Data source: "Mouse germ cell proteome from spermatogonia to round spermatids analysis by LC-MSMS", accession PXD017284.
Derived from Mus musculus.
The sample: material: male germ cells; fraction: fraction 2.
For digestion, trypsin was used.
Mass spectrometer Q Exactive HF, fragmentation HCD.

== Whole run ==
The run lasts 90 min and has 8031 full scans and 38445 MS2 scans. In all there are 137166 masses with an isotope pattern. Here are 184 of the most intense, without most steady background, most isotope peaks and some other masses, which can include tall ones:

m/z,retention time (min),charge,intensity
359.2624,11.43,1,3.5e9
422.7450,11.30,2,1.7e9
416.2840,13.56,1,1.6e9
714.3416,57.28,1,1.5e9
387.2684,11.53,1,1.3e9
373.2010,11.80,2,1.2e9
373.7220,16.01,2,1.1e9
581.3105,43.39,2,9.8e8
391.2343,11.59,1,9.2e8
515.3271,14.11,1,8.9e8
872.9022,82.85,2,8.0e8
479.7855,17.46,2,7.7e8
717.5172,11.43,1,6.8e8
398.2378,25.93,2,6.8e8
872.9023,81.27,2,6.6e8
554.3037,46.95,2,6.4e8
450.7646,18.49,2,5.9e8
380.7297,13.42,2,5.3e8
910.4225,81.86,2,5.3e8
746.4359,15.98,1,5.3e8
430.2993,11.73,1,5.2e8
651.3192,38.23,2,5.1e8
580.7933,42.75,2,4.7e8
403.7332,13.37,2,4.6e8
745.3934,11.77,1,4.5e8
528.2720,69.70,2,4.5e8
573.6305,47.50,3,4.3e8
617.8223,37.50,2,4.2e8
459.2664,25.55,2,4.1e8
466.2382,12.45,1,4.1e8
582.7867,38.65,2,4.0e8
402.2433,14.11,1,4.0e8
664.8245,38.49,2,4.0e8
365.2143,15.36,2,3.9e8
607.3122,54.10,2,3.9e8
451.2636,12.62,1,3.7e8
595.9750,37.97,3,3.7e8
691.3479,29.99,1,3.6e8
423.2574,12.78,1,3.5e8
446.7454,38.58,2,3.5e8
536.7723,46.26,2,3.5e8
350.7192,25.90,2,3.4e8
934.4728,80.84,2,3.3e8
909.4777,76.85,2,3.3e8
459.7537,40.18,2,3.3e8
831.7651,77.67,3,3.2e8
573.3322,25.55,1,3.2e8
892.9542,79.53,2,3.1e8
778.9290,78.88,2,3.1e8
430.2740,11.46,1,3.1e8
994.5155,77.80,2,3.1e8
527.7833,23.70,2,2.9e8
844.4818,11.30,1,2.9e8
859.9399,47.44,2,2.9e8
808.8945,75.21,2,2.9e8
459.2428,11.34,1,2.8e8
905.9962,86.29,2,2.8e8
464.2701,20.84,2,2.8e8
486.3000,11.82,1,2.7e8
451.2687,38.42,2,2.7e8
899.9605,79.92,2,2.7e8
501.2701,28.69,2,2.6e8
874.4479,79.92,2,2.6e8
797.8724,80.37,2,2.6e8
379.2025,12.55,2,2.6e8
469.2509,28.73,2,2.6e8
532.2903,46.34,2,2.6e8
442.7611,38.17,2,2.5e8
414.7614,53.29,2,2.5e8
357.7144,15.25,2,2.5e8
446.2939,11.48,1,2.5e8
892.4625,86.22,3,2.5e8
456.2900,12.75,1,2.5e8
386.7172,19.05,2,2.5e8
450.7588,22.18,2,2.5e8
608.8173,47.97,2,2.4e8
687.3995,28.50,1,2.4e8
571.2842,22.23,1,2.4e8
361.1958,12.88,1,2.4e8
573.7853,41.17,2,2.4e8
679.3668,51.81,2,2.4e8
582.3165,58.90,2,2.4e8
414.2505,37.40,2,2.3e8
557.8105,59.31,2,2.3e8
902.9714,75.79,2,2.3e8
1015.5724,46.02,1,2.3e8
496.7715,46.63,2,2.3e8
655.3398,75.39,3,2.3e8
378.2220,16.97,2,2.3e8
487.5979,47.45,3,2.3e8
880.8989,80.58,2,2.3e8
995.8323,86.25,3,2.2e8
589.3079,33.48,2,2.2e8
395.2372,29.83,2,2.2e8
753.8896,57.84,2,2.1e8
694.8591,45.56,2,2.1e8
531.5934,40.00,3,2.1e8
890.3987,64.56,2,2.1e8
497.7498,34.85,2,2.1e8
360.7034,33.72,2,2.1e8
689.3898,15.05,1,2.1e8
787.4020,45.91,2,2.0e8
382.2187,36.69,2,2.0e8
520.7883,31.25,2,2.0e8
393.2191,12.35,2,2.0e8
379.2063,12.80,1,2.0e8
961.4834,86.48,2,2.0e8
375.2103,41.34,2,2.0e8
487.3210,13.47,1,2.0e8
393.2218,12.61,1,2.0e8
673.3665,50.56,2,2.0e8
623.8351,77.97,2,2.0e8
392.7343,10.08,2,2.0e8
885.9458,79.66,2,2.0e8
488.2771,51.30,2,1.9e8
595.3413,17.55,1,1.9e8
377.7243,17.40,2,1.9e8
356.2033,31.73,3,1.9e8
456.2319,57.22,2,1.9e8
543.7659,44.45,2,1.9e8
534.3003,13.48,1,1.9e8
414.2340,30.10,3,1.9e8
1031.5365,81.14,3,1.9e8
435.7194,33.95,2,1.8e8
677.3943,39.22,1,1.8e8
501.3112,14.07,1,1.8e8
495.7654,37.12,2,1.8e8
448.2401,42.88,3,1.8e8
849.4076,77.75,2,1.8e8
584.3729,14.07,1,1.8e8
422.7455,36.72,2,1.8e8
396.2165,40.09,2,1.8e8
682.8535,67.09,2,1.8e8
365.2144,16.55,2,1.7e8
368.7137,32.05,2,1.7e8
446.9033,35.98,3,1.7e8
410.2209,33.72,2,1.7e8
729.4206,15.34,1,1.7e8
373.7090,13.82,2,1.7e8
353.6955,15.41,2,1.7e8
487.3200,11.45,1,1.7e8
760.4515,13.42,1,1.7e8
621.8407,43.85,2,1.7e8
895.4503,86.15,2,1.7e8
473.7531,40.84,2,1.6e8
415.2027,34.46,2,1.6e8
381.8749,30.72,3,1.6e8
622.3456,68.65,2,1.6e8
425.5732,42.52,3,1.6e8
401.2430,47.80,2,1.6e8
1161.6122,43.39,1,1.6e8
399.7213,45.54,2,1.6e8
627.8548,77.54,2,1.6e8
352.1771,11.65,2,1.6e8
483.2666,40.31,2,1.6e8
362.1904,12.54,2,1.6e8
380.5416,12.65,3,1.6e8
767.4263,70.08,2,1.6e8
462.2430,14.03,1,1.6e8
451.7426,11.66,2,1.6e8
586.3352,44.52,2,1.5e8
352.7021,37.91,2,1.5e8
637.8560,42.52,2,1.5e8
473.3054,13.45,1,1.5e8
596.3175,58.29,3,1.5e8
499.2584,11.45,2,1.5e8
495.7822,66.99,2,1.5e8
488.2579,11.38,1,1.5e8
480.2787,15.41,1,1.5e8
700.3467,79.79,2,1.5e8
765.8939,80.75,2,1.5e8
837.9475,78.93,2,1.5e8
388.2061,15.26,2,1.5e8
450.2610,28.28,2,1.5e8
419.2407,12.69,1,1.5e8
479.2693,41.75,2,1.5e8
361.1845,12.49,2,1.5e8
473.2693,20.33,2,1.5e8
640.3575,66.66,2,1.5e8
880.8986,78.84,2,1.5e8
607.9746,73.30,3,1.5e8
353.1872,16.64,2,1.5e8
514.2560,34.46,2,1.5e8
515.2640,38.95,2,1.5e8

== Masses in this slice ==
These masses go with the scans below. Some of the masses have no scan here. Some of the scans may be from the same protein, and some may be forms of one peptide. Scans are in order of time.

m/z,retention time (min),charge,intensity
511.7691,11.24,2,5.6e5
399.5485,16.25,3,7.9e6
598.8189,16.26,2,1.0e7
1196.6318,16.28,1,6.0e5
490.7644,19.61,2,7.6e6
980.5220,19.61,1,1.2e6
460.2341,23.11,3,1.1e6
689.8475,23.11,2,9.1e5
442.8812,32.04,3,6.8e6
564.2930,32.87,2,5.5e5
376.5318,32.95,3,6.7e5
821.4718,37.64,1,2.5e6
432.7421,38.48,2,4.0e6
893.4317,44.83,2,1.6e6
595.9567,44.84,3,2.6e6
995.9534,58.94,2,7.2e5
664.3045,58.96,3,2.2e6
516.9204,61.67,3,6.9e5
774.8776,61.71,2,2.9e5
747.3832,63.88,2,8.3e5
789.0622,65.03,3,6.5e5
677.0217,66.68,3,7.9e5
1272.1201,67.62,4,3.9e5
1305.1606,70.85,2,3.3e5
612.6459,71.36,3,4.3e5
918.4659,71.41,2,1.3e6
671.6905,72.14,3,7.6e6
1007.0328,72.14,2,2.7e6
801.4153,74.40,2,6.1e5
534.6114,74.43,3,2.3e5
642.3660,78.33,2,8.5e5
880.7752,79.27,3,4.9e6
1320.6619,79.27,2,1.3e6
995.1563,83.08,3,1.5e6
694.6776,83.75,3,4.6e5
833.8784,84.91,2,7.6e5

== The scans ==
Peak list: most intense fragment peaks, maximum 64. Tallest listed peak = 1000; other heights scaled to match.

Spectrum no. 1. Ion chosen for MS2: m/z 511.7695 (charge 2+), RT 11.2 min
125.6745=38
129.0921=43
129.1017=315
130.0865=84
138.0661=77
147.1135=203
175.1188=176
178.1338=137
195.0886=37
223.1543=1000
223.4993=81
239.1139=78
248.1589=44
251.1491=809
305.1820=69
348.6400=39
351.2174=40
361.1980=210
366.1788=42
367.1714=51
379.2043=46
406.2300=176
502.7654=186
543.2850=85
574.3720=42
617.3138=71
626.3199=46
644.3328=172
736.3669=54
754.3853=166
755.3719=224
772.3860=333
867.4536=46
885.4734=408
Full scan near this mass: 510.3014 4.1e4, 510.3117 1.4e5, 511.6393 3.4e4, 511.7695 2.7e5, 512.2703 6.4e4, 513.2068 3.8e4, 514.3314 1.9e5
Ion assignments:
129.1017 → y1-H2O
130.0865 → y1-NH3
147.1135 → y1
223.1543 → a2
239.1139 → internal TH
248.1589 → y2
251.1491 → b2
305.1820 → y3
351.2174 → a3
361.1980 → b3-H2O
367.1714 → internal QTH
379.2043 → b3
406.2300 → y4
502.7654 → precursor-H2O^2
543.2850 → y5
617.3138 → b5
626.3199 → y6-H2O
644.3328 → y6
754.3853 → y7-H2O
755.3719 → y7-NH3
772.3860 → y7
867.4536 → y8-H2O
885.4734 → y8
Matches: {"HLQTHTGTK": "99%"}
From: Transcription factor Sp6 (Sp6, Q9ESX2)

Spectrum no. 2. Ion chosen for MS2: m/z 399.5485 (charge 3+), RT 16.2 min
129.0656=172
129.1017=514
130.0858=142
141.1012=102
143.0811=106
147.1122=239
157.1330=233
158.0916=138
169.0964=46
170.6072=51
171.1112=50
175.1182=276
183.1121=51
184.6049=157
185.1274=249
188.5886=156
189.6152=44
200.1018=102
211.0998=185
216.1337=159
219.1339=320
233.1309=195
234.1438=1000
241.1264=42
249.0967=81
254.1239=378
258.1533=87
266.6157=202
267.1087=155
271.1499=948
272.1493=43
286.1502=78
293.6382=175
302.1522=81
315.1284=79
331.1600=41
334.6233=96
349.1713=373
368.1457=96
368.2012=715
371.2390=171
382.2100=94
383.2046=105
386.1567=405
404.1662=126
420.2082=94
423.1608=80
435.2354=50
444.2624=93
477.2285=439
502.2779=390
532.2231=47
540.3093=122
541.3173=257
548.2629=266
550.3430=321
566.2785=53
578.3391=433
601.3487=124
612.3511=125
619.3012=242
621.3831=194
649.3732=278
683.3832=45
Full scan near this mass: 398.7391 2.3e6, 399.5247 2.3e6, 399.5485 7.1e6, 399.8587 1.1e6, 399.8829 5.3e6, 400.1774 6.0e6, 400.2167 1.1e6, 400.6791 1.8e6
Ion assignments:
129.0656 → internal AG
129.1017 → y1-H2O
130.0858 → y1-NH3
143.0811 → internal AA
147.1122 → y1
157.1330 → internal LA-CO
184.6049 → b3^2
185.1274 → internal LA
200.1018 → internal AAG
216.1337 → y2-H2O
233.1309 → b4^2
234.1438 → y2
254.1239 → b2-NH3
271.1499 → b2
315.1284 → internal AGAN[Deamidated]
331.1600 → y3-H2O
349.1713 → y3
368.2012 → b3
420.2082 → y4
477.2285 → y5
548.2629 → y6
550.3430 → a5
578.3391 → b5
619.3012 → y7
621.3831 → a6
649.3732 → b6
Matches: {"NRPPLAAGAN[Deamidated]SK": "99%"}
From: Lamina-associated polypeptide 2, isoforms alpha/zeta (Tmpo, Q61033)

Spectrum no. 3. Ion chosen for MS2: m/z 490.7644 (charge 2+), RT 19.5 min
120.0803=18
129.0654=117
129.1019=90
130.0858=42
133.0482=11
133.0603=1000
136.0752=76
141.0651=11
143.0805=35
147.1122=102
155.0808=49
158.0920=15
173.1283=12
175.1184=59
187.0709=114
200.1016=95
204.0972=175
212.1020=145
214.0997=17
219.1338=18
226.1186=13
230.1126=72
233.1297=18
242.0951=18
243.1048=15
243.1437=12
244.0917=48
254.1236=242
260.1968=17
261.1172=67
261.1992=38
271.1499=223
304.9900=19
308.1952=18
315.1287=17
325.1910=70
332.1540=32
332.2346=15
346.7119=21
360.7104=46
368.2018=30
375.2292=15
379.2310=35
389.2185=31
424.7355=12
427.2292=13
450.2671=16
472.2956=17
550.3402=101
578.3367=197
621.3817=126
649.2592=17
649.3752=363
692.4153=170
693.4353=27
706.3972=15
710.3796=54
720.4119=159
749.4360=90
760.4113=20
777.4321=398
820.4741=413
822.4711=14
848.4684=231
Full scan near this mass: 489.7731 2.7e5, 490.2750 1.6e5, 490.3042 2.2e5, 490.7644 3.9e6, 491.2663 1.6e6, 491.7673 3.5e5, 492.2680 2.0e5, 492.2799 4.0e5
Against scan 2, this peptide measures about 216.11 Da lighter. The peaks in common include scan 2's b2, b3, b5 and b6. Moved by the same mass: that scan's y3 to 133.0603 (y1 here), y4 to 204.0972 (y2 here), y5 to 261.1172 (y3 here), y6 to 332.1540 (y4 here).
Ion assignments:
129.0654 → internal AG
133.0603 → y1
143.0805 → internal AA
187.0709 → y2-NH3
200.1016 → internal AAG
204.0972 → y2
244.0917 → y3-NH3
254.1236 → b2-NH3
261.1172 → y3
271.1499 → b2
308.1952 → internal PPL
315.1287 → y4-NH3
325.1910 → b6^2
332.1540 → y4
360.7104 → b7^2
368.2018 → b3
379.2310 → internal PPLA
389.2185 → b8^2
424.7355 → b9^2
450.2671 → internal PPLAA
550.3402 → a5
578.3367 → b5
621.3817 → a6
649.3752 → b6
692.4153 → a7
710.3796 → y8
720.4119 → b7
749.4360 → a8
760.4113 → b8-NH3
777.4321 → b8
820.4741 → a9
848.4684 → b9
Matches: {"NRPPLAAGAN": "99%"}
From: Lamina-associated polypeptide 2, isoforms alpha/zeta (Tmpo, Q61033)

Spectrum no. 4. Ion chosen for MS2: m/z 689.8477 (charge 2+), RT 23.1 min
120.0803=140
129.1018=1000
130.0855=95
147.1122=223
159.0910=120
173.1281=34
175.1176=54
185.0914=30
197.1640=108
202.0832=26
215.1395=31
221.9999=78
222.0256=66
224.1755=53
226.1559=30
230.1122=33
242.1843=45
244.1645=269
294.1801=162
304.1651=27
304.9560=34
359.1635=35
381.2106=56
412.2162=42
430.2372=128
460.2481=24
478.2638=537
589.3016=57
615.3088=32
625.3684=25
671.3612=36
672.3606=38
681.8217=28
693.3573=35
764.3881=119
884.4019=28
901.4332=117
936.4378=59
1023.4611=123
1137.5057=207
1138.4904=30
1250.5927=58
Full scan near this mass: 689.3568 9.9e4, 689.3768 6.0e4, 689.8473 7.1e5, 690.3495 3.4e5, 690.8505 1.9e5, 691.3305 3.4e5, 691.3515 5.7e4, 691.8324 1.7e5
Ion assignments:
120.0803 → imm F
129.1018 → y1-H2O
130.0855 → y1-NH3
147.1122 → y1
185.0914 → internal PS
202.0832 → internal NS
224.1755 → b2-H2O
242.1843 → b2
294.1801 → y2
381.2106 → y3
460.2481 → y4-H2O
478.2638 → y4
589.3016 → y5-NH3
615.3088 → b6
693.3573 → y6
764.3881 → y7
884.4019 → b9-NH3
901.4332 → b9
936.4378 → y9
1023.4611 → y10
1137.5057 → y11
1250.5927 → y12
Matches: {"KLNSGDASQPSFK": "99%"}
From: tRNA (adenine(37)-N6)-methyltransferase (Trmo, Q562D6)

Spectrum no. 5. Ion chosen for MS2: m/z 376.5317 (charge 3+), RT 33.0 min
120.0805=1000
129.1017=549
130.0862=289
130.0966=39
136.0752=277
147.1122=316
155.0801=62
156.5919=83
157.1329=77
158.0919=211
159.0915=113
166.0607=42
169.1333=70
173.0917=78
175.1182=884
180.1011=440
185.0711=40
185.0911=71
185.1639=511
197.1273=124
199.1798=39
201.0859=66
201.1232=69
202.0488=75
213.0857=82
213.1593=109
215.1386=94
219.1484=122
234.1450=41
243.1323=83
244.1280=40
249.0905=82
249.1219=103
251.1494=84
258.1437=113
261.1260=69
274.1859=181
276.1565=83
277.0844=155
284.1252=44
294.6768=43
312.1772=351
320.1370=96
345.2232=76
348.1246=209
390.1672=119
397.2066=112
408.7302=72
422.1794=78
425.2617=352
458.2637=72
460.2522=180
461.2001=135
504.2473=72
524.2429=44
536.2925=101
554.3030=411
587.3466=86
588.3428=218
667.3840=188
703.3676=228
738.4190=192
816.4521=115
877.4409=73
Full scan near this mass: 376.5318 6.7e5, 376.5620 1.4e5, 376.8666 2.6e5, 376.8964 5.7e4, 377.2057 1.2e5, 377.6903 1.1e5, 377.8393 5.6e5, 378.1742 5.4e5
Ion assignments:
156.5919 → y2^2
158.0919 → y1-NH3
175.1182 → y1
197.1273 → b2-CH4SO
261.1260 → b2
312.1772 → y2
390.1672 → b3
397.2066 → b4-CH4SO
425.2617 → y3
461.2001 → b4
536.2925 → y4-H2O
554.3030 → y4
667.3840 → y5
738.4190 → y6
Matches: {"IM[Oxidation]EAIELHR": "99%"}
From: WD repeat-containing protein 3 (Wdr3, Q8BHB4)
Likely also present: VIVLDKGEVR (3+), giving b2 213.1593, y2 274.1859, y4 460.2522, y5 588.3428, y6 703.3676, y7 816.4521

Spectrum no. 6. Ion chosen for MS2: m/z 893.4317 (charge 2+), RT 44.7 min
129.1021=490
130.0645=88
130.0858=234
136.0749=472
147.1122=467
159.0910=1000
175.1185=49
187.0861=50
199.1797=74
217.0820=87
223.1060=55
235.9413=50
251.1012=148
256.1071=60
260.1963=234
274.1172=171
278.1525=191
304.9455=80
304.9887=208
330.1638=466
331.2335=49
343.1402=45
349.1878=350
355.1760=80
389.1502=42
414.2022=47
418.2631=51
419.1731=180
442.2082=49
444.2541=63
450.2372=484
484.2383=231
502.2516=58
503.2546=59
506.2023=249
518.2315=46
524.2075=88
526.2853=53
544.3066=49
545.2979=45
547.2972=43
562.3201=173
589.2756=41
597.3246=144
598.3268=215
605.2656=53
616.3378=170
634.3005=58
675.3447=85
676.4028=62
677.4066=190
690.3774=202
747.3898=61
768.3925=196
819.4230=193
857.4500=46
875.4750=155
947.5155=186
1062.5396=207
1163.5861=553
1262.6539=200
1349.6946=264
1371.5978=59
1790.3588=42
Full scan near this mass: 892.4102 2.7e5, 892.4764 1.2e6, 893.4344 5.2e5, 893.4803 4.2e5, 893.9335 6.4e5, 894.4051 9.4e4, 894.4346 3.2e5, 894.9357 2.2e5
Ion assignments:
129.1021 → y1-H2O
130.0858 → y1-NH3
136.0749 → imm Y
147.1122 → y1
159.0910 → imm W
217.0820 → internal TD
223.1060 → a2
251.1012 → b2
256.1071 → internal SW-H2O
260.1963 → y2
274.1172 → internal SW
331.2335 → y3
418.2631 → y4
419.1731 → b3-H2O
484.2383 → b8^2
506.2023 → b4-H2O
524.2075 → b4
544.3066 → y6-H2O
545.2979 → y6-NH3
562.3201 → y6
605.2656 → b5-H2O
616.3378 → y7-NH3
675.3447 → y14^2
690.3774 → y8
768.3925 → y15^2
819.4230 → y9
947.5155 → y10
1062.5396 → y11
1163.5861 → y12
1262.6539 → y13
1349.6946 → y14
Matches: {"YSWSVTDKEGAGSSALK": "99%"}
From: Spermatid perinuclear RNA-binding protein (Strbp, Q91WM1)

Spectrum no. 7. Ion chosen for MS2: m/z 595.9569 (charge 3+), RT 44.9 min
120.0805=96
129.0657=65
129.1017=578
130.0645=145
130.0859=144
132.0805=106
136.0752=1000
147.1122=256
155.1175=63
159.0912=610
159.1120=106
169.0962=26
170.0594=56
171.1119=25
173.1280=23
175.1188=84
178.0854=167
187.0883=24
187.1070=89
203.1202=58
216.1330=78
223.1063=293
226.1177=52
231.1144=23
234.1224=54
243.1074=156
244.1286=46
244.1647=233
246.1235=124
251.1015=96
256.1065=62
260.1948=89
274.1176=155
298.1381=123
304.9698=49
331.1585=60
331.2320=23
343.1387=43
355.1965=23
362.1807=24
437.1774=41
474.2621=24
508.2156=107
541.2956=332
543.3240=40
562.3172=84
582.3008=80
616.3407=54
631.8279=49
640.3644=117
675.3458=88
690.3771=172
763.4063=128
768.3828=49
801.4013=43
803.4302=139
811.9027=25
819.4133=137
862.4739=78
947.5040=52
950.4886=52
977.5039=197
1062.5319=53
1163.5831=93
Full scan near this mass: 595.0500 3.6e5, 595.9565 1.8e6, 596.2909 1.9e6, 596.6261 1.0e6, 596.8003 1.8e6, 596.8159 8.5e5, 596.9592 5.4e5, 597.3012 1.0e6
The same neutral mass as scan 6, at another charge and at about the same time. Recurring here: that scan's y6, y8, y9, y10, y11, y12, y14^2 and y15^2.
Ion assignments:
129.0657 → internal GA
129.1017 → y1-H2O
130.0859 → y1-NH3
136.0752 → imm Y
147.1122 → y1
159.0912 → imm W
159.1120 → internal SV-CO
169.0962 → internal SV-H2O
187.1070 → internal SV
223.1063 → a2
244.1286 → internal DK
246.1235 → internal SW-CO
251.1015 → b2
256.1065 → internal SW-H2O
260.1948 → y2
274.1176 → internal SW
331.2320 → y3
437.1774 → b3
474.2621 → y10^2
562.3172 → y6
582.3008 → y12^2
631.8279 → y13^2
675.3458 → y14^2
690.3771 → y8
768.3828 → y15^2
801.4013 → y9-H2O
811.9027 → y16^2
819.4133 → y9
947.5040 → y10
1062.5319 → y11
1163.5831 → y12
Matches: {"YSWSVTDKEGAGSSALK": "99%"}
From: Spermatid perinuclear RNA-binding protein (Strbp, Q91WM1)
Likely also present: SKDVFEQLAR (2+), giving y1 175.1188, b2 216.1330, b3 331.1585, y5 616.3407, y6 763.4063, y7 862.4739, y8 977.5039

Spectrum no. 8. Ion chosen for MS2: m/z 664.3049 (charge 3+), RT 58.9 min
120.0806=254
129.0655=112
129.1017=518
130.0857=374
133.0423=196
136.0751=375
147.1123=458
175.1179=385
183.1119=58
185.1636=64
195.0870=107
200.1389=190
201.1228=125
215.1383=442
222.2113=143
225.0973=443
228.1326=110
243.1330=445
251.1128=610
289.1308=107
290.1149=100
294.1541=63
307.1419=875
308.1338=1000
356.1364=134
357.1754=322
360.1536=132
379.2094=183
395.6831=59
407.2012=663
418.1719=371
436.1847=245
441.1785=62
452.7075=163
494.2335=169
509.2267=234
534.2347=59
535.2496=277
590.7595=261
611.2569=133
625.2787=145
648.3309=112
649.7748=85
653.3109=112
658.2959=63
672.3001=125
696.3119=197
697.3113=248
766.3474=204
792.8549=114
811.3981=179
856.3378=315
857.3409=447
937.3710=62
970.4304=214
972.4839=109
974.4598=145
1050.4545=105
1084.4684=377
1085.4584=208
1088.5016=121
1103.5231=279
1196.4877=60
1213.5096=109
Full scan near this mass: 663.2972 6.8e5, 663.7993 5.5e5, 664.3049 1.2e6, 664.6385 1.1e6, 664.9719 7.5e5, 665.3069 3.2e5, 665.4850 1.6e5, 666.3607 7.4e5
Ion assignments:
120.0806 → imm F
129.1017 → y1-H2O
130.0857 → y1-NH3
133.0423 → imm C(cam)
136.0751 → imm Y
147.1123 → y1
195.0870 → internal HG
251.1128 → b2
289.1308 → y2-H2O
290.1149 → y2-NH3
294.1541 → internal HGV
307.1419 → y2
308.1338 → b3
360.1536 → internal PFD
379.2094 → a4
407.2012 → b4
418.1719 → y3-H2O
436.1847 → y3
509.2267 → b9^2
535.2496 → y4
590.7595 → b10^2
611.2569 → internal PFDHN
648.3309 → y5
658.2959 → precursor-H2O^3
766.3474 → b7
792.8549 → y12^2
811.3981 → y6
974.4598 → y7
1088.5016 → y8
Matches: {"[Acetyl]-AHGVPFDHNYYIVEC[Carbamidomethyl]K": "99%"}
From: Homeobox protein Rhox13 (Rhox13, F6YCR7)

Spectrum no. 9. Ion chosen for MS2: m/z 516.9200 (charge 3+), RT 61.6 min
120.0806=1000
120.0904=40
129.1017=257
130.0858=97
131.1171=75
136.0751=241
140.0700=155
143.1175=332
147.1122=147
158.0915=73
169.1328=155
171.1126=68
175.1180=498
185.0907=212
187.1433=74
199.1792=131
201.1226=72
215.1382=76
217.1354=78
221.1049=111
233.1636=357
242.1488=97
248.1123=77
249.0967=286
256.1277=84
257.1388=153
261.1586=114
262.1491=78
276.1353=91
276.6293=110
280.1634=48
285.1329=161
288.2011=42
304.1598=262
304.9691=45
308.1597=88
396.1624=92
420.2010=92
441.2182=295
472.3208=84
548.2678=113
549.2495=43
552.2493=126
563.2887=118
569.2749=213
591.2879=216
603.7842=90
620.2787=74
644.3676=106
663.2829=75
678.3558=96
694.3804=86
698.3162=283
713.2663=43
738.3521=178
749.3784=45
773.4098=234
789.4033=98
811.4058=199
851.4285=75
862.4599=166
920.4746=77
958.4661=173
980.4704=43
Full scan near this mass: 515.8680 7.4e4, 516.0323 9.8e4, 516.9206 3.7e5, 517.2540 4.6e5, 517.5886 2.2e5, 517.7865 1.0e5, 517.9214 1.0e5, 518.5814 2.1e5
Ion assignments:
120.0806 → imm F
158.0915 → y1-NH3
175.1180 → y1
185.0907 → a2
187.1433 → internal TL-CO
215.1382 → internal TL
233.1636 → internal FL-CO
242.1488 → internal LQ
257.1388 → internal HF-CO
261.1586 → internal FL
276.1353 → y4-H2O^2
276.6293 → y4-NH3^2
285.1329 → internal HF
304.1598 → y2
308.1597 → b3-H2O
441.2182 → y3
548.2678 → y8^2
552.2493 → y4-NH3
563.2887 → a5
569.2749 → y4
591.2879 → b5
603.7842 → y9-NH3^2
698.3162 → y5
738.3521 → b6
811.4058 → y6
851.4285 → b7
958.4661 → y7
980.4704 → b8
Matches: {"[Gln->pyro-Glu]-QTLQHFLEQHER": "99%"}
From: Pre-mRNA-processing factor 40 homolog B (Prpf40b, Q80W14)

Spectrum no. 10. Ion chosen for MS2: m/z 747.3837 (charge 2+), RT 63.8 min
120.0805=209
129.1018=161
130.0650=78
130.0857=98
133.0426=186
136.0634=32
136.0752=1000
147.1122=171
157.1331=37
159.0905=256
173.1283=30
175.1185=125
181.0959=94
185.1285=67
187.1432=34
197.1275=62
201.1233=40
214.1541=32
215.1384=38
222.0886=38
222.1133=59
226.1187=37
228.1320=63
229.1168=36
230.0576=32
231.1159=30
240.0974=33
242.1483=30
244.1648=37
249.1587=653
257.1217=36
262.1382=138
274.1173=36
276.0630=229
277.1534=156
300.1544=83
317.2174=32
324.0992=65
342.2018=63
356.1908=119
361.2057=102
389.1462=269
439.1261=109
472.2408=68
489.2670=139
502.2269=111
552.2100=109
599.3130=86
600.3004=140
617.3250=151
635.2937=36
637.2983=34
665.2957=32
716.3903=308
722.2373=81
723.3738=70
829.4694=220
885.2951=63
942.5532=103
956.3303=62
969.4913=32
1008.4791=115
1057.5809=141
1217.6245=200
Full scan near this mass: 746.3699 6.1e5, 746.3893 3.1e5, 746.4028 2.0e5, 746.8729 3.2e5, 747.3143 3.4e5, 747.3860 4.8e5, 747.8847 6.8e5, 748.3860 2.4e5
Ion assignments:
129.1018 → y1-H2O
130.0857 → y1-NH3
133.0426 → imm C(cam)
136.0752 → imm Y
147.1122 → y1
201.1233 → internal DL-CO
228.1320 → internal VQ
229.1168 → internal DL
249.1587 → a2
257.1217 → internal QQ
262.1382 → y2
276.0630 → internal C[Carbamidomethyl]D
277.1534 → b2
324.0992 → internal YC[Carbamidomethyl]
342.2018 → internal DLL
356.1908 → internal VQQ
361.2057 → y3
389.1462 → internal C[Carbamidomethyl]DL
439.1261 → internal YC[Carbamidomethyl]D
472.2408 → y4-NH3
489.2670 → y4
502.2269 → internal C[Carbamidomethyl]DLL
552.2100 → b4
599.3130 → y5-H2O
600.3004 → y5-NH3
617.3250 → y5
637.2983 → a5
665.2957 → b5
716.3903 → y6
829.4694 → y7
942.5532 → y8
1057.5809 → y9
1217.6245 → y10
Matches: {"LYC[Carbamidomethyl]DLLVQQVDK": "99%"}
From: Pleckstrin homology domain-containing family A member 8 (Plekha8, Q80W71)

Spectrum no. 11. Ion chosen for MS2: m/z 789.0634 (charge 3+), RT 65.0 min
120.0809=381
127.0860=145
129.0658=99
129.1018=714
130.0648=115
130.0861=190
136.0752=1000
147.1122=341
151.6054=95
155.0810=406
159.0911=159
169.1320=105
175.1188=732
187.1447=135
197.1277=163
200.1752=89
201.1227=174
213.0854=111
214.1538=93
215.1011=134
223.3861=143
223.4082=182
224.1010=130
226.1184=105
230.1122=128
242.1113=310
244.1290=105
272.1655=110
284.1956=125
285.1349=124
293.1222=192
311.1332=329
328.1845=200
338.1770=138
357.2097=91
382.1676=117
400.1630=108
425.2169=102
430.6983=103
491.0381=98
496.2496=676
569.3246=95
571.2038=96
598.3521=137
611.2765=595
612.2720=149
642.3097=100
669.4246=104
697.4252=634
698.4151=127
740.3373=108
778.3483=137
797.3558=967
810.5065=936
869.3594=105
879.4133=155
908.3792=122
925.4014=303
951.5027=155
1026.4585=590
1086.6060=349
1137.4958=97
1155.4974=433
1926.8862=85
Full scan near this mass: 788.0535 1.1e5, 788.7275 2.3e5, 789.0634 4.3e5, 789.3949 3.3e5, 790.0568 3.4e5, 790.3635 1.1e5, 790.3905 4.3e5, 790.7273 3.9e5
Ion assignments:
127.0860 → internal PG-CO
129.0658 → internal GA
136.0752 → imm Y
155.0810 → internal PG
159.0911 → imm W
175.1188 → y1
200.1752 → a2
224.1010 → internal PGS-H2O
230.1122 → internal TQ
242.1113 → internal PGS
284.1956 → internal ALV
338.1770 → y2
357.2097 → b3
425.2169 → y3
496.2496 → y4
598.3521 → b6
611.2765 → y5
669.4246 → a7
697.4252 → b7
797.3558 → y6
810.5065 → b8
908.3792 → y7-NH3
925.4014 → y7
1026.4585 → y8
1137.4958 → y9-H2O
1155.4974 → y9
Matches: {"KVEGALVLPGSSAETQWDASYR as its M+1 isotope": "99%"}
From: tRNA (adenine(37)-N6)-methyltransferase (Trmo, Q562D6)

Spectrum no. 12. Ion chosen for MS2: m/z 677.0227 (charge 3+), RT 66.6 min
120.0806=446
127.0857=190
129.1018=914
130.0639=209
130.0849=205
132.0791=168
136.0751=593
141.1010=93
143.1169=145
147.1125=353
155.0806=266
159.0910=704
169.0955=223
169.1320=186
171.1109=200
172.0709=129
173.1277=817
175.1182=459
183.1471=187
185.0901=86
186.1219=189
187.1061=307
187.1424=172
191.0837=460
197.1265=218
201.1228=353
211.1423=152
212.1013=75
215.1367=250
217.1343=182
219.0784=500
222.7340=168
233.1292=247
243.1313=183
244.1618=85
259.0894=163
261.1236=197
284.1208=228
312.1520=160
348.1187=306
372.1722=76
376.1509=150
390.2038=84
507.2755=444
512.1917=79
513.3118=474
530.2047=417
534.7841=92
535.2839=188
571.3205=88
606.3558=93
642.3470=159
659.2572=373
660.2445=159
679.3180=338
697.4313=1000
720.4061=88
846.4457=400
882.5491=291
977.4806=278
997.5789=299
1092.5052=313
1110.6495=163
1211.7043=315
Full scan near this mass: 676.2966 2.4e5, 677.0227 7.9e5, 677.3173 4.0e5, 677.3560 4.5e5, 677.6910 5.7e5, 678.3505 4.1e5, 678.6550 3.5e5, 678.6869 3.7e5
Ion assignments:
155.0806 → b2-CH4SO
175.1182 → y1
191.0837 → a2
219.0784 → b2
284.1208 → b3-CH4SO
348.1187 → b3
372.1722 → internal ELE
606.3558 → y11^2
697.4313 → y6
720.4061 → y13^2
882.5491 → y8
997.5789 → y9
1110.6495 → y10
1211.7043 → y11
Matches: {"M[Oxidation]AELEEVTLDGKPLQALR": "99%"}
From: Apoptotic chromatin condensation inducer in the nucleus (Acin1, Q9JIX8)

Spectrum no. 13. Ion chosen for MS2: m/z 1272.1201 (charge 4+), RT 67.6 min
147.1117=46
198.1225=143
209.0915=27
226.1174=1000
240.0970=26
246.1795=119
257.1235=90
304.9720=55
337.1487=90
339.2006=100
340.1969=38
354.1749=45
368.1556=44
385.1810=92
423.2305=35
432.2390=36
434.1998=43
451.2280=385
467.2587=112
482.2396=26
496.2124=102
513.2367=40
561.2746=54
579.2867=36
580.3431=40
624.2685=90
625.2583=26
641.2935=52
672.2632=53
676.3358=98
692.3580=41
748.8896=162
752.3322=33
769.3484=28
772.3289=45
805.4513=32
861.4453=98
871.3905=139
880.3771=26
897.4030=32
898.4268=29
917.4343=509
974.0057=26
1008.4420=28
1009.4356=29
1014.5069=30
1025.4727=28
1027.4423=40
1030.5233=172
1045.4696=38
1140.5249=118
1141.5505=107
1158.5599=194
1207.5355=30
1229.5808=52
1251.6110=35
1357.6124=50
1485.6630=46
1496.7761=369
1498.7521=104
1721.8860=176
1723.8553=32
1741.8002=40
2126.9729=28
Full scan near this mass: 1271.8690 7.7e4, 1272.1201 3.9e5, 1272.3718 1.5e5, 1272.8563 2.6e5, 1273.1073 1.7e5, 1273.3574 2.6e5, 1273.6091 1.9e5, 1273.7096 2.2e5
Ion assignments: none
Matches: unidentified

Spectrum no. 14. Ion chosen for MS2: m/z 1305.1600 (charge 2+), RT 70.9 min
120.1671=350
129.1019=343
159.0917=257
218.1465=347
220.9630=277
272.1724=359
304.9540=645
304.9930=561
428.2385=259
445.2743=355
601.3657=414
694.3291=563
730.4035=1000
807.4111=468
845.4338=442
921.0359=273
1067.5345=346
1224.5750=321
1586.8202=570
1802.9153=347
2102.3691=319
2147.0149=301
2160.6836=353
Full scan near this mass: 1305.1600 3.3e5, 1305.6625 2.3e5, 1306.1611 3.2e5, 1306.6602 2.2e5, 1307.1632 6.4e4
Ion assignments:
129.1019 → y1-H2O
159.0917 → imm W
218.1465 → y2
272.1724 → a2
445.2743 → y4
601.3657 → y6
694.3291 → b5
730.4035 → y7
807.4111 → b6
845.4338 → y8
1224.5750 → b10
1586.8202 → y15
1802.9153 → y17
2147.0149 → b19-H2O
Matches: {"WIQEHLTDSNLNLTVDEGVQVAK": "90%"}
From: General transcription and DNA repair factor IIH helicase subunit XPD (Ercc2, O08811)

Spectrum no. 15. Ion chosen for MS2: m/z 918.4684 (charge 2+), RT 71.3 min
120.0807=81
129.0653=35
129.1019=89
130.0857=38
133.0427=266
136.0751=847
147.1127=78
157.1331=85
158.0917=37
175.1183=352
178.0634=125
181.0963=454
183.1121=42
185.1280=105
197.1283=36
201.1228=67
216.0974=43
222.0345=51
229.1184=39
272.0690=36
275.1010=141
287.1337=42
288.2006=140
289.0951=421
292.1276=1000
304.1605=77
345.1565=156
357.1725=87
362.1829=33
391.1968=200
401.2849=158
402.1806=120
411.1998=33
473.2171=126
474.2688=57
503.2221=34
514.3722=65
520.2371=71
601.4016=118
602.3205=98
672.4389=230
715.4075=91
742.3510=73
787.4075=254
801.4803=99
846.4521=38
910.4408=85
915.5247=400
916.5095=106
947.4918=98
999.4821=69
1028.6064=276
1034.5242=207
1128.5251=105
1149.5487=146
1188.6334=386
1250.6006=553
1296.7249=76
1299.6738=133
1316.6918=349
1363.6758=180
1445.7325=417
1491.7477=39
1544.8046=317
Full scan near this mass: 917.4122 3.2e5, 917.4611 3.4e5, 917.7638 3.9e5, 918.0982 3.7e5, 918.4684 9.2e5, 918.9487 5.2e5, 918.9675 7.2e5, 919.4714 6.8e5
Ion assignments:
133.0427 → imm C(cam)
136.0751 → imm Y
158.0917 → y1-NH3
175.1183 → y1
183.1121 → internal SI-H2O
201.1228 → internal SI
229.1184 → internal VE
275.1010 → b2-NH3
288.2006 → y2
289.0951 → internal QC[Carbamidomethyl]
292.1276 → b2
357.1725 → internal QVE
391.1968 → b3
401.2849 → y3
402.1806 → internal QC[Carbamidomethyl]I
514.3722 → y4
520.2371 → b4
601.4016 → y5
672.4389 → y6
801.4803 → y7
915.5247 → y8
1028.6064 → y9
1188.6334 → y10
1299.6738 → y11-NH3
1316.6918 → y11
1445.7325 → y12
1544.8046 → y13
Matches: {"YQVEQC[Carbamidomethyl]INEASIIIR": "99%"}
From: Spermatid perinuclear RNA-binding protein (Strbp, Q91WM1)
Likely also present: AYHEQLSVAEITNAC[Carbamidomethyl]FEPANQMVK (3+), giving y1 147.1127, b6 742.3510, y7 787.4075, b9 999.4821, b10 1128.5251

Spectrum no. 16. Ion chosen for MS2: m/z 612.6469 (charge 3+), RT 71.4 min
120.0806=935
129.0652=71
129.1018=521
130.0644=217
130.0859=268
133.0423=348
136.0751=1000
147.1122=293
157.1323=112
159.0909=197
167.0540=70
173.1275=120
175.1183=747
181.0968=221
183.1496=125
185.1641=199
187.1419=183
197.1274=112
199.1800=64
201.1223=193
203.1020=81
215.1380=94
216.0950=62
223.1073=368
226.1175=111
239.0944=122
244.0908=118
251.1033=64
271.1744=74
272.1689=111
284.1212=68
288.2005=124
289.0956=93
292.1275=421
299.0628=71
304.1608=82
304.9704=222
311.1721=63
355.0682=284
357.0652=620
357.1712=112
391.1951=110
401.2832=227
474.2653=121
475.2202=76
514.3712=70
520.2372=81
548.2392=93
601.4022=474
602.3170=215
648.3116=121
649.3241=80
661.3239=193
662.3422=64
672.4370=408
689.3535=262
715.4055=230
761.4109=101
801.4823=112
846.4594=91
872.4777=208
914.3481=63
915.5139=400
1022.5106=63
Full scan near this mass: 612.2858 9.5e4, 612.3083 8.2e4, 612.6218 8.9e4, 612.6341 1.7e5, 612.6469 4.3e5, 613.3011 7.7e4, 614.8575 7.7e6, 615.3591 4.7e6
Same neutral mass as scan 15, at another charge and at about the same time. Recurring here: that scan's y1, y2, y3, y4, y5, y6, y7 and y8.
Ion assignments:
133.0423 → imm C(cam)
136.0751 → imm Y
175.1183 → y1
271.1744 → y2-NH3
288.2005 → y2
292.1275 → b2
391.1951 → b3
401.2832 → y3
514.3712 → y4
520.2372 → b4
601.4022 → y5
672.4370 → y6
801.4823 → y7
915.5139 → y8
Matches: {"YQVEQC[Carbamidomethyl]INEASIIIR": "99%"}
From: Spermatid perinuclear RNA-binding protein (Strbp, Q91WM1)

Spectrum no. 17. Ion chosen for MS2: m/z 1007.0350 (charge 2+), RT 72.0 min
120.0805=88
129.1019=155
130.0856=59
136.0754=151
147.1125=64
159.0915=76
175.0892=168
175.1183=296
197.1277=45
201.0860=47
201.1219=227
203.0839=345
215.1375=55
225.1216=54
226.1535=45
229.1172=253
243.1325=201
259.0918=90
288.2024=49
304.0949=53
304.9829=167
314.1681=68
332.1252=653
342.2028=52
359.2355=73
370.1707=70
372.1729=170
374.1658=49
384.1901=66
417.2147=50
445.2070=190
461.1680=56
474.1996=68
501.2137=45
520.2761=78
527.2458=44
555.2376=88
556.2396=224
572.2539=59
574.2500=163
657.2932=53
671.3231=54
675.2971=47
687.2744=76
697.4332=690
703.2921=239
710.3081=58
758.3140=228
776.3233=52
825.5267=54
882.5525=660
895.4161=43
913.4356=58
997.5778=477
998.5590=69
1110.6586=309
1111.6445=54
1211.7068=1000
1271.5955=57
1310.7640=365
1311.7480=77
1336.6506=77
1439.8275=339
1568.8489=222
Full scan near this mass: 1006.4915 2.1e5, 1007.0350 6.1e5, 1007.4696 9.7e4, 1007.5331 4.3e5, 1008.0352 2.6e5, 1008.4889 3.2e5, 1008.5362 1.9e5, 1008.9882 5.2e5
Relative to scan 12, the neutral mass is about 15.99 Da lighter. Shared peaks include scan 12's y1, y6, y8, y9, y10 and y11. Shifted by that mass: that scan's b2 to 203.0839, b3 to 332.1252.
Ion assignments:
175.0892 → a2
175.1183 → y1
197.1277 → internal TL-H2O
201.0860 → internal AE
201.1219 → internal VT
203.0839 → b2
215.1375 → internal TL
225.1216 → internal EL-H2O
226.1535 → internal KP
229.1172 → internal EV
243.1325 → internal EL
259.0918 → internal EE
288.2024 → y2
314.1681 → internal AEL
332.1252 → b3
359.2355 → y3
372.1729 → internal ELE
417.2147 → a4
445.2070 → b4
501.2137 → internal ELEE
556.2396 → b5-H2O
574.2500 → b5
675.2971 → a6
697.4332 → y6
703.2921 → b6
825.5267 → y7
882.5525 → y8
997.5778 → y9
1110.6586 → y10
1211.7068 → y11
1310.7640 → y12
1439.8275 → y13
1568.8489 → y14
Matches: {"MAELEEVTLDGKPLQALR": "99%"}
From: Apoptotic chromatin condensation inducer in the nucleus (Acin1, Q9JIX8)

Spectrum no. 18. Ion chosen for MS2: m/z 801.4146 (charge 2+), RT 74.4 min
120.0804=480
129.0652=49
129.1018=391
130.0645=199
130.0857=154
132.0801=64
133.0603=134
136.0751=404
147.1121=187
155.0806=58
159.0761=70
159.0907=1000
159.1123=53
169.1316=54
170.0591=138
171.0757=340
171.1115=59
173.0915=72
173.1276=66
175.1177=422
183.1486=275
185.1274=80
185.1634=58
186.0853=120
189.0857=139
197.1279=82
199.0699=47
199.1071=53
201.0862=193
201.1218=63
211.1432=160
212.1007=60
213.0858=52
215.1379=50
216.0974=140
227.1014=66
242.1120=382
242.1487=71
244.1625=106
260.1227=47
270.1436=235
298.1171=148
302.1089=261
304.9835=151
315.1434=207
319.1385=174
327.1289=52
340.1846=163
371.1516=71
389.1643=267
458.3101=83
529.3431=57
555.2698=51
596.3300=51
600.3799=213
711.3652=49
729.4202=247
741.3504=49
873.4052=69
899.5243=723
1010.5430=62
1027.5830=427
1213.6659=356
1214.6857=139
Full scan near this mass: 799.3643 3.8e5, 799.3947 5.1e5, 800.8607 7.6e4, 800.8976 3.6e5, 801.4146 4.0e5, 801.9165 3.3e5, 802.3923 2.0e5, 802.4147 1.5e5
Ion assignments:
155.0806 → internal TA-H2O
159.0907 → imm W
171.0757 → b2-H2O
171.1115 → internal VA
173.0915 → internal TA
175.1177 → y1
185.1274 → internal AL
189.0857 → b2
201.0862 → internal AE
242.1120 → b3-H2O
260.1227 → b3
315.1434 → internal WQ
371.1516 → b4-H2O
389.1643 → b4
458.3101 → y4
529.3431 → y5
600.3799 → y6
729.4202 → y7
873.4052 → b8
899.5243 → y9
1027.5830 → y10
1213.6659 → y11
Matches: {"STAEWQVAEAAALVR": "99%"}
From: Putative GTP-binding protein 6 (Gtpbp6, Q3U6U5)

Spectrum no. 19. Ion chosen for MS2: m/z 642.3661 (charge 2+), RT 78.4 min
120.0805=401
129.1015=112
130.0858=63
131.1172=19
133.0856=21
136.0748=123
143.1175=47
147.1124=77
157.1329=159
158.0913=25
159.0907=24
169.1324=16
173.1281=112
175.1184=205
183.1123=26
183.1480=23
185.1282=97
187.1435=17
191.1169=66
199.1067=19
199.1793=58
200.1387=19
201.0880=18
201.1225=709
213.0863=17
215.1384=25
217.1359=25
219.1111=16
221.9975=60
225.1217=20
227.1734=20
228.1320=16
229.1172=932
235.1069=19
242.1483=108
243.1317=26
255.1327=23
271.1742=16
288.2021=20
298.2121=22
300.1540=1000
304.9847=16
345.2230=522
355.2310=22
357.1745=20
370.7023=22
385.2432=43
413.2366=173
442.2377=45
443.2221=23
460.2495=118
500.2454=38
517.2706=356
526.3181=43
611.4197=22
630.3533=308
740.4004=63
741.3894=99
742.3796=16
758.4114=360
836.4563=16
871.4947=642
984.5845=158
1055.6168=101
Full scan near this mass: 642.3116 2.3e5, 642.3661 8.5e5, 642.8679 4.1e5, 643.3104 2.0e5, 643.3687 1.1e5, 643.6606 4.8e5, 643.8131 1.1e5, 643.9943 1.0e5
Ion assignments:
157.1329 → internal LA-CO
158.0913 → y1-NH3
175.1184 → y1
185.1282 → internal LA
199.1793 → internal IL-CO
201.1225 → a2
227.1734 → internal IL
229.1172 → b2
242.1483 → internal LQ
271.1742 → y2-NH3
288.2021 → y2
298.2121 → internal LAI
300.1540 → b3
345.2230 → y3
355.2310 → internal ILQ
385.2432 → a4
413.2366 → b4
442.2377 → y4-H2O
443.2221 → y4-NH3
460.2495 → y4
500.2454 → y5-NH3
517.2706 → y5
526.3181 → b5
630.3533 → y6
741.3894 → y7-NH3
758.4114 → y7
871.4947 → y8
984.5845 → y9
1055.6168 → y10
Matches: {"DLAILQLGN[Deamidated]GIR": "99%"}
From: Guanylate cyclase soluble subunit alpha-1 (Gucy1a1, Q9ERL9)

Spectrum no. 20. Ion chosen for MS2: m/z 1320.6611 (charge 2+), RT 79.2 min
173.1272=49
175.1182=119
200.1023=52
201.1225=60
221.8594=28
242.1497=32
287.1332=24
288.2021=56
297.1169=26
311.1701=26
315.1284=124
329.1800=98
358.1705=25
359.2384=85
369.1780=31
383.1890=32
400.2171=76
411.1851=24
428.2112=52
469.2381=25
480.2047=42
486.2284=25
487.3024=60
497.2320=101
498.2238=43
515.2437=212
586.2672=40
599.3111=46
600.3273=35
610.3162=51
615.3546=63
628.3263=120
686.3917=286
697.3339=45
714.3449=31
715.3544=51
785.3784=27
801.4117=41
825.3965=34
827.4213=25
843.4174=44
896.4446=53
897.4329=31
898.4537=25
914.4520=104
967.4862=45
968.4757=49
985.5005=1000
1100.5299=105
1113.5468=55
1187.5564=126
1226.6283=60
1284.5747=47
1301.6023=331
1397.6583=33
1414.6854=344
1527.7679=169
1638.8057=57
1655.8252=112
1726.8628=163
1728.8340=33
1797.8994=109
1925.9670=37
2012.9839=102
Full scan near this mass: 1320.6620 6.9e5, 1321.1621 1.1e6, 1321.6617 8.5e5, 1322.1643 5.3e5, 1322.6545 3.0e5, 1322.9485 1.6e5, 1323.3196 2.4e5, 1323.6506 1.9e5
Ion assignments:
173.1272 → a2
175.1182 → y1
200.1023 → internal QA
201.1225 → b2
242.1497 → internal LQ
287.1332 → internal SQA
288.2021 → y2
311.1701 → b3-H2O
315.1284 → internal QAD
329.1800 → b3
358.1705 → internal SQAA
359.2384 → y3
383.1890 → b4-NH3
400.2171 → b4
428.2112 → internal LQAD
497.2320 → b5-H2O
515.2437 → b5
610.3162 → b6-H2O
615.3546 → y5
628.3263 → b6
686.3917 → y6
715.3544 → b7
801.4117 → y7
843.4174 → b8
896.4446 → b9-H2O
897.4329 → b9-NH3
914.4520 → b9
967.4862 → b10-H2O
1100.5299 → y10
1113.5468 → b11
1187.5564 → y11
1226.6283 → b12
1284.5747 → y12-NH3
1301.6023 → y12
1397.6583 → y13-NH3
1414.6854 → y13
1527.7679 → y14
1655.8252 → b16
1726.8628 → y16
1797.8994 → y17
1925.9670 → y18
2012.9839 → y19
Matches: {"SLQADISQAAQIINSDPSDAQQALR": "99%"}
From: Lamina-associated polypeptide 2, isoforms alpha/zeta (Tmpo, Q61033)

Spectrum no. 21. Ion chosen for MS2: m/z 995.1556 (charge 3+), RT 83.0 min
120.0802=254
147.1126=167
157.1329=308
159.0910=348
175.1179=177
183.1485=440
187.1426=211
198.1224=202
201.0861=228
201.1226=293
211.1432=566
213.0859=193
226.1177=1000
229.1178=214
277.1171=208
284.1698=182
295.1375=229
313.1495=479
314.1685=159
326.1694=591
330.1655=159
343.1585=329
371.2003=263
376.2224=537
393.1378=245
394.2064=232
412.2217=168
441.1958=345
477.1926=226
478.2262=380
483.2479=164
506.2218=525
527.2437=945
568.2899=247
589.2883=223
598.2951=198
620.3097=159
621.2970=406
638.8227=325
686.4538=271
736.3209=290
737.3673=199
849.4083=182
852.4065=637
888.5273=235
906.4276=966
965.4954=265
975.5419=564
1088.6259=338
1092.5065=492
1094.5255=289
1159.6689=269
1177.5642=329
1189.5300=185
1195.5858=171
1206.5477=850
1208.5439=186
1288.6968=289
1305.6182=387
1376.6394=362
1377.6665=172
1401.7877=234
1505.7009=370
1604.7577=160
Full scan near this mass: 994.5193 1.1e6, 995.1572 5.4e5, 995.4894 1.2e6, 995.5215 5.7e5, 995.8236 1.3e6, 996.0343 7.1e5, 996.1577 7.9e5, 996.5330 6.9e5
Ion assignments:
147.1126 → y1
157.1329 → a2
159.0910 → imm W
284.1698 → y2
295.1375 → internal PQS-H2O
313.1495 → internal PQS
326.1694 → internal DPL
330.1655 → internal ETV
371.2003 → y3
441.1958 → internal DPLD
527.2437 → internal PQSVD
621.2970 → y5
736.3209 → y6
849.4083 → y7
906.4276 → y8
1092.5065 → y9
1189.5300 → y10-NH3
1206.5477 → y10
1305.6182 → y11
1376.6394 → y12
1505.7009 → y13
1604.7577 → y14
Matches: {"ALPQSVDPLDIETVEAVNWGLDSYSHK": "99%"}
From: FHF complex subunit HOOK interacting protein 2A (Fhip2a, Q8CDM8)

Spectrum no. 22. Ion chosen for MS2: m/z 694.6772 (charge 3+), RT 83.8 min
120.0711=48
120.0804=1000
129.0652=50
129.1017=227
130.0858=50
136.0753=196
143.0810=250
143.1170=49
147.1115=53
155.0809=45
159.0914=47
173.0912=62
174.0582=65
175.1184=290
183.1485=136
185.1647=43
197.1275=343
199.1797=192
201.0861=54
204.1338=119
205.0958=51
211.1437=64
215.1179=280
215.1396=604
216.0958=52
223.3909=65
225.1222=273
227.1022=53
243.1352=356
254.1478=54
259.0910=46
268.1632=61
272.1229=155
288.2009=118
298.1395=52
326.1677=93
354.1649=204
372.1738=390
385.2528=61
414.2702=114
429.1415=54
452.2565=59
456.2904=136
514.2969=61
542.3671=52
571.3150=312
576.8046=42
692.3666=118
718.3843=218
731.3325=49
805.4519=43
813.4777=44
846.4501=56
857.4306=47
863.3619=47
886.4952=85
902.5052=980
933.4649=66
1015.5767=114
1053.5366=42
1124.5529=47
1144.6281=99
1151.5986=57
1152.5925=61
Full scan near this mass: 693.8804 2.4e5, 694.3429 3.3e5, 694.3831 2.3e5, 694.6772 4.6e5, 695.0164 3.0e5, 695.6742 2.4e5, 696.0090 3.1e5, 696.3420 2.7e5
Ion assignments: none
Matches: no reliable match

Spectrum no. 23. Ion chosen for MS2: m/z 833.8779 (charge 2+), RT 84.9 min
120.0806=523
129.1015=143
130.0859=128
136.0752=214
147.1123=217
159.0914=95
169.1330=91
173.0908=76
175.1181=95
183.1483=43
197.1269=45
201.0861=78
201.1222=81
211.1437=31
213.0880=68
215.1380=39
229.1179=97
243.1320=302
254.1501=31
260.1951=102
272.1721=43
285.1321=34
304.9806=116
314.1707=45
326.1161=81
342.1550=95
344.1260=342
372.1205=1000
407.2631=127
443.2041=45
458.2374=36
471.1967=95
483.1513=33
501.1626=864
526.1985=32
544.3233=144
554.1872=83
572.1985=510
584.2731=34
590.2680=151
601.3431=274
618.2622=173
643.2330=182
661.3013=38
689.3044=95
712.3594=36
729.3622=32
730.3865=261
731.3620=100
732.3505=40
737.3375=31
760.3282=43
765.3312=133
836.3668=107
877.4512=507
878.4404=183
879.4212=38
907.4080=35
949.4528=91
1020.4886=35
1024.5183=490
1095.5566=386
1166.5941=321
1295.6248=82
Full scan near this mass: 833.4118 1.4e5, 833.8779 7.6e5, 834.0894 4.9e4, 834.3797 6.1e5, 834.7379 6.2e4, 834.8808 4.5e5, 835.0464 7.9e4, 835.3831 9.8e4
Ion assignments:
120.0806 → imm F
129.1015 → y1-H2O
130.0859 → y1-NH3
147.1123 → y1
173.0908 → internal EA-CO
201.0861 → internal EA
201.1222 → internal DL-CO
215.1380 → internal LE-CO
229.1179 → internal DL
243.1320 → internal LE
260.1951 → y2
285.1321 → internal HF
314.1707 → internal LEA
342.1550 → internal GHF
344.1260 → a3
372.1205 → b3
407.2631 → y3
471.1967 → internal FEGH
483.1513 → b4-H2O
501.1626 → b4
544.3233 → y4
554.1872 → b5-H2O
572.1985 → b5
601.3431 → y5
643.2330 → b6
730.3865 → y6
877.4512 → y7
1024.5183 → y8
1095.5566 → y9
1166.5941 → y10
1295.6248 → y11
Matches: {"C[Pyro-carbamidomethyl]DLEAAFFEGHFLK": "70%", "other": "30%"}
From: FHF complex subunit HOOK interacting protein 2A (Fhip2a, Q8CDM8), if the peptide is right

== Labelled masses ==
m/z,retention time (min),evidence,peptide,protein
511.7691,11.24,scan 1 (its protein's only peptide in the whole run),HLQTHTGTK,Sp6 (rests on one peptide)
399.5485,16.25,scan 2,NRPPLAAGAN[Deamidated]SK,Tmpo
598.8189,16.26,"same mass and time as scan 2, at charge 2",NRPPLAAGAN[Deamidated]SK,Tmpo
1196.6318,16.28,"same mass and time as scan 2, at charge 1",NRPPLAAGAN[Deamidated]SK,Tmpo
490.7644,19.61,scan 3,NRPPLAAGAN,Tmpo
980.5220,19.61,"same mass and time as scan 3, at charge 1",NRPPLAAGAN,Tmpo
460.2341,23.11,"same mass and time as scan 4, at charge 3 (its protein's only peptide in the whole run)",KLNSGDASQPSFK,Trmo (rests on one peptide)
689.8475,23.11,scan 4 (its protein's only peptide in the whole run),KLNSGDASQPSFK,Trmo (rests on one peptide)
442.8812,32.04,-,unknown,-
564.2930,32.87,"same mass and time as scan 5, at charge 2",IM[Oxidation]EAIELHR,Wdr3
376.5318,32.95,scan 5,IM[Oxidation]EAIELHR,Wdr3
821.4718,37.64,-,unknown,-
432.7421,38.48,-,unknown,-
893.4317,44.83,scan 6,YSWSVTDKEGAGSSALK,Strbp
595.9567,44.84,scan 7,YSWSVTDKEGAGSSALK,Strbp
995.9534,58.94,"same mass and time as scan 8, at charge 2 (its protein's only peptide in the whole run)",[Acetyl]-AHGVPFDHNYYIVEC[Carbamidomethyl]K,Rhox13 (rests on one peptide)
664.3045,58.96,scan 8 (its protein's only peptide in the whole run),[Acetyl]-AHGVPFDHNYYIVEC[Carbamidomethyl]K,Rhox13 (rests on one peptide)
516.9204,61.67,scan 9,[Gln->pyro-Glu]-QTLQHFLEQHER,Prpf40b
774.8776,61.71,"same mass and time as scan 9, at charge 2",[Gln->pyro-Glu]-QTLQHFLEQHER,Prpf40b
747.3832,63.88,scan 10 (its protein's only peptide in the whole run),LYC[Carbamidomethyl]DLLVQQVDK,Plekha8 (rests on one peptide)
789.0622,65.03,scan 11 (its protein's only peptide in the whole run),KVEGALVLPGSSAETQWDASYR as its M+1 isotope,Trmo (rests on one peptide)
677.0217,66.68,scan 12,M[Oxidation]AELEEVTLDGKPLQALR,Acin1
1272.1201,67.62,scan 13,unknown,-
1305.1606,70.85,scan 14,WIQEHLTDSNLNLTVDEGVQVAK,Ercc2
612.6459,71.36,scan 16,YQVEQC[Carbamidomethyl]INEASIIIR,Strbp
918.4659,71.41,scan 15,YQVEQC[Carbamidomethyl]INEASIIIR,Strbp
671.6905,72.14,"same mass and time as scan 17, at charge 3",MAELEEVTLDGKPLQALR,Acin1
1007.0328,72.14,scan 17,MAELEEVTLDGKPLQALR,Acin1
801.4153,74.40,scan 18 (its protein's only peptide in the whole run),STAEWQVAEAAALVR,Gtpbp6 (rests on one peptide)
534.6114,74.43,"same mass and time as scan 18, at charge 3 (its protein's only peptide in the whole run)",STAEWQVAEAAALVR,Gtpbp6 (rests on one peptide)
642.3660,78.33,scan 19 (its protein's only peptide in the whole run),DLAILQLGN[Deamidated]GIR,Gucy1a1 (rests on one peptide)
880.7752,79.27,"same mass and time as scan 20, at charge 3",SLQADISQAAQIINSDPSDAQQALR,Tmpo
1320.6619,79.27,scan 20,SLQADISQAAQIINSDPSDAQQALR,Tmpo
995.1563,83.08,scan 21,ALPQSVDPLDIETVEAVNWGLDSYSHK,Fhip2a
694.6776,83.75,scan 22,unknown,-
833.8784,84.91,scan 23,C[Pyro-carbamidomethyl]DLEAAFFEGHFLK (uncertain),"Fhip2a, if the peptide is right"

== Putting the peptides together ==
- Scans 2, 3 and 20: 3 peptides of Lamina-associated polypeptide 2, isoforms alpha/zeta (Tmpo, Q61033). These scans cover residues 49-60 and 591-615 of its 693 residues.
- Scans 4 and 11: 2 peptides of tRNA (adenine(37)-N6)-methyltransferase (Trmo, Q562D6). These scans cover residues 282-303 and 341-353 of its 431 residues.
- Scans 6, 7, 15 and 16: 2 peptides of Spermatid perinuclear RNA-binding protein (Strbp, Q91WM1). These scans cover residues 137-151 and 340-356 of its 672 residues.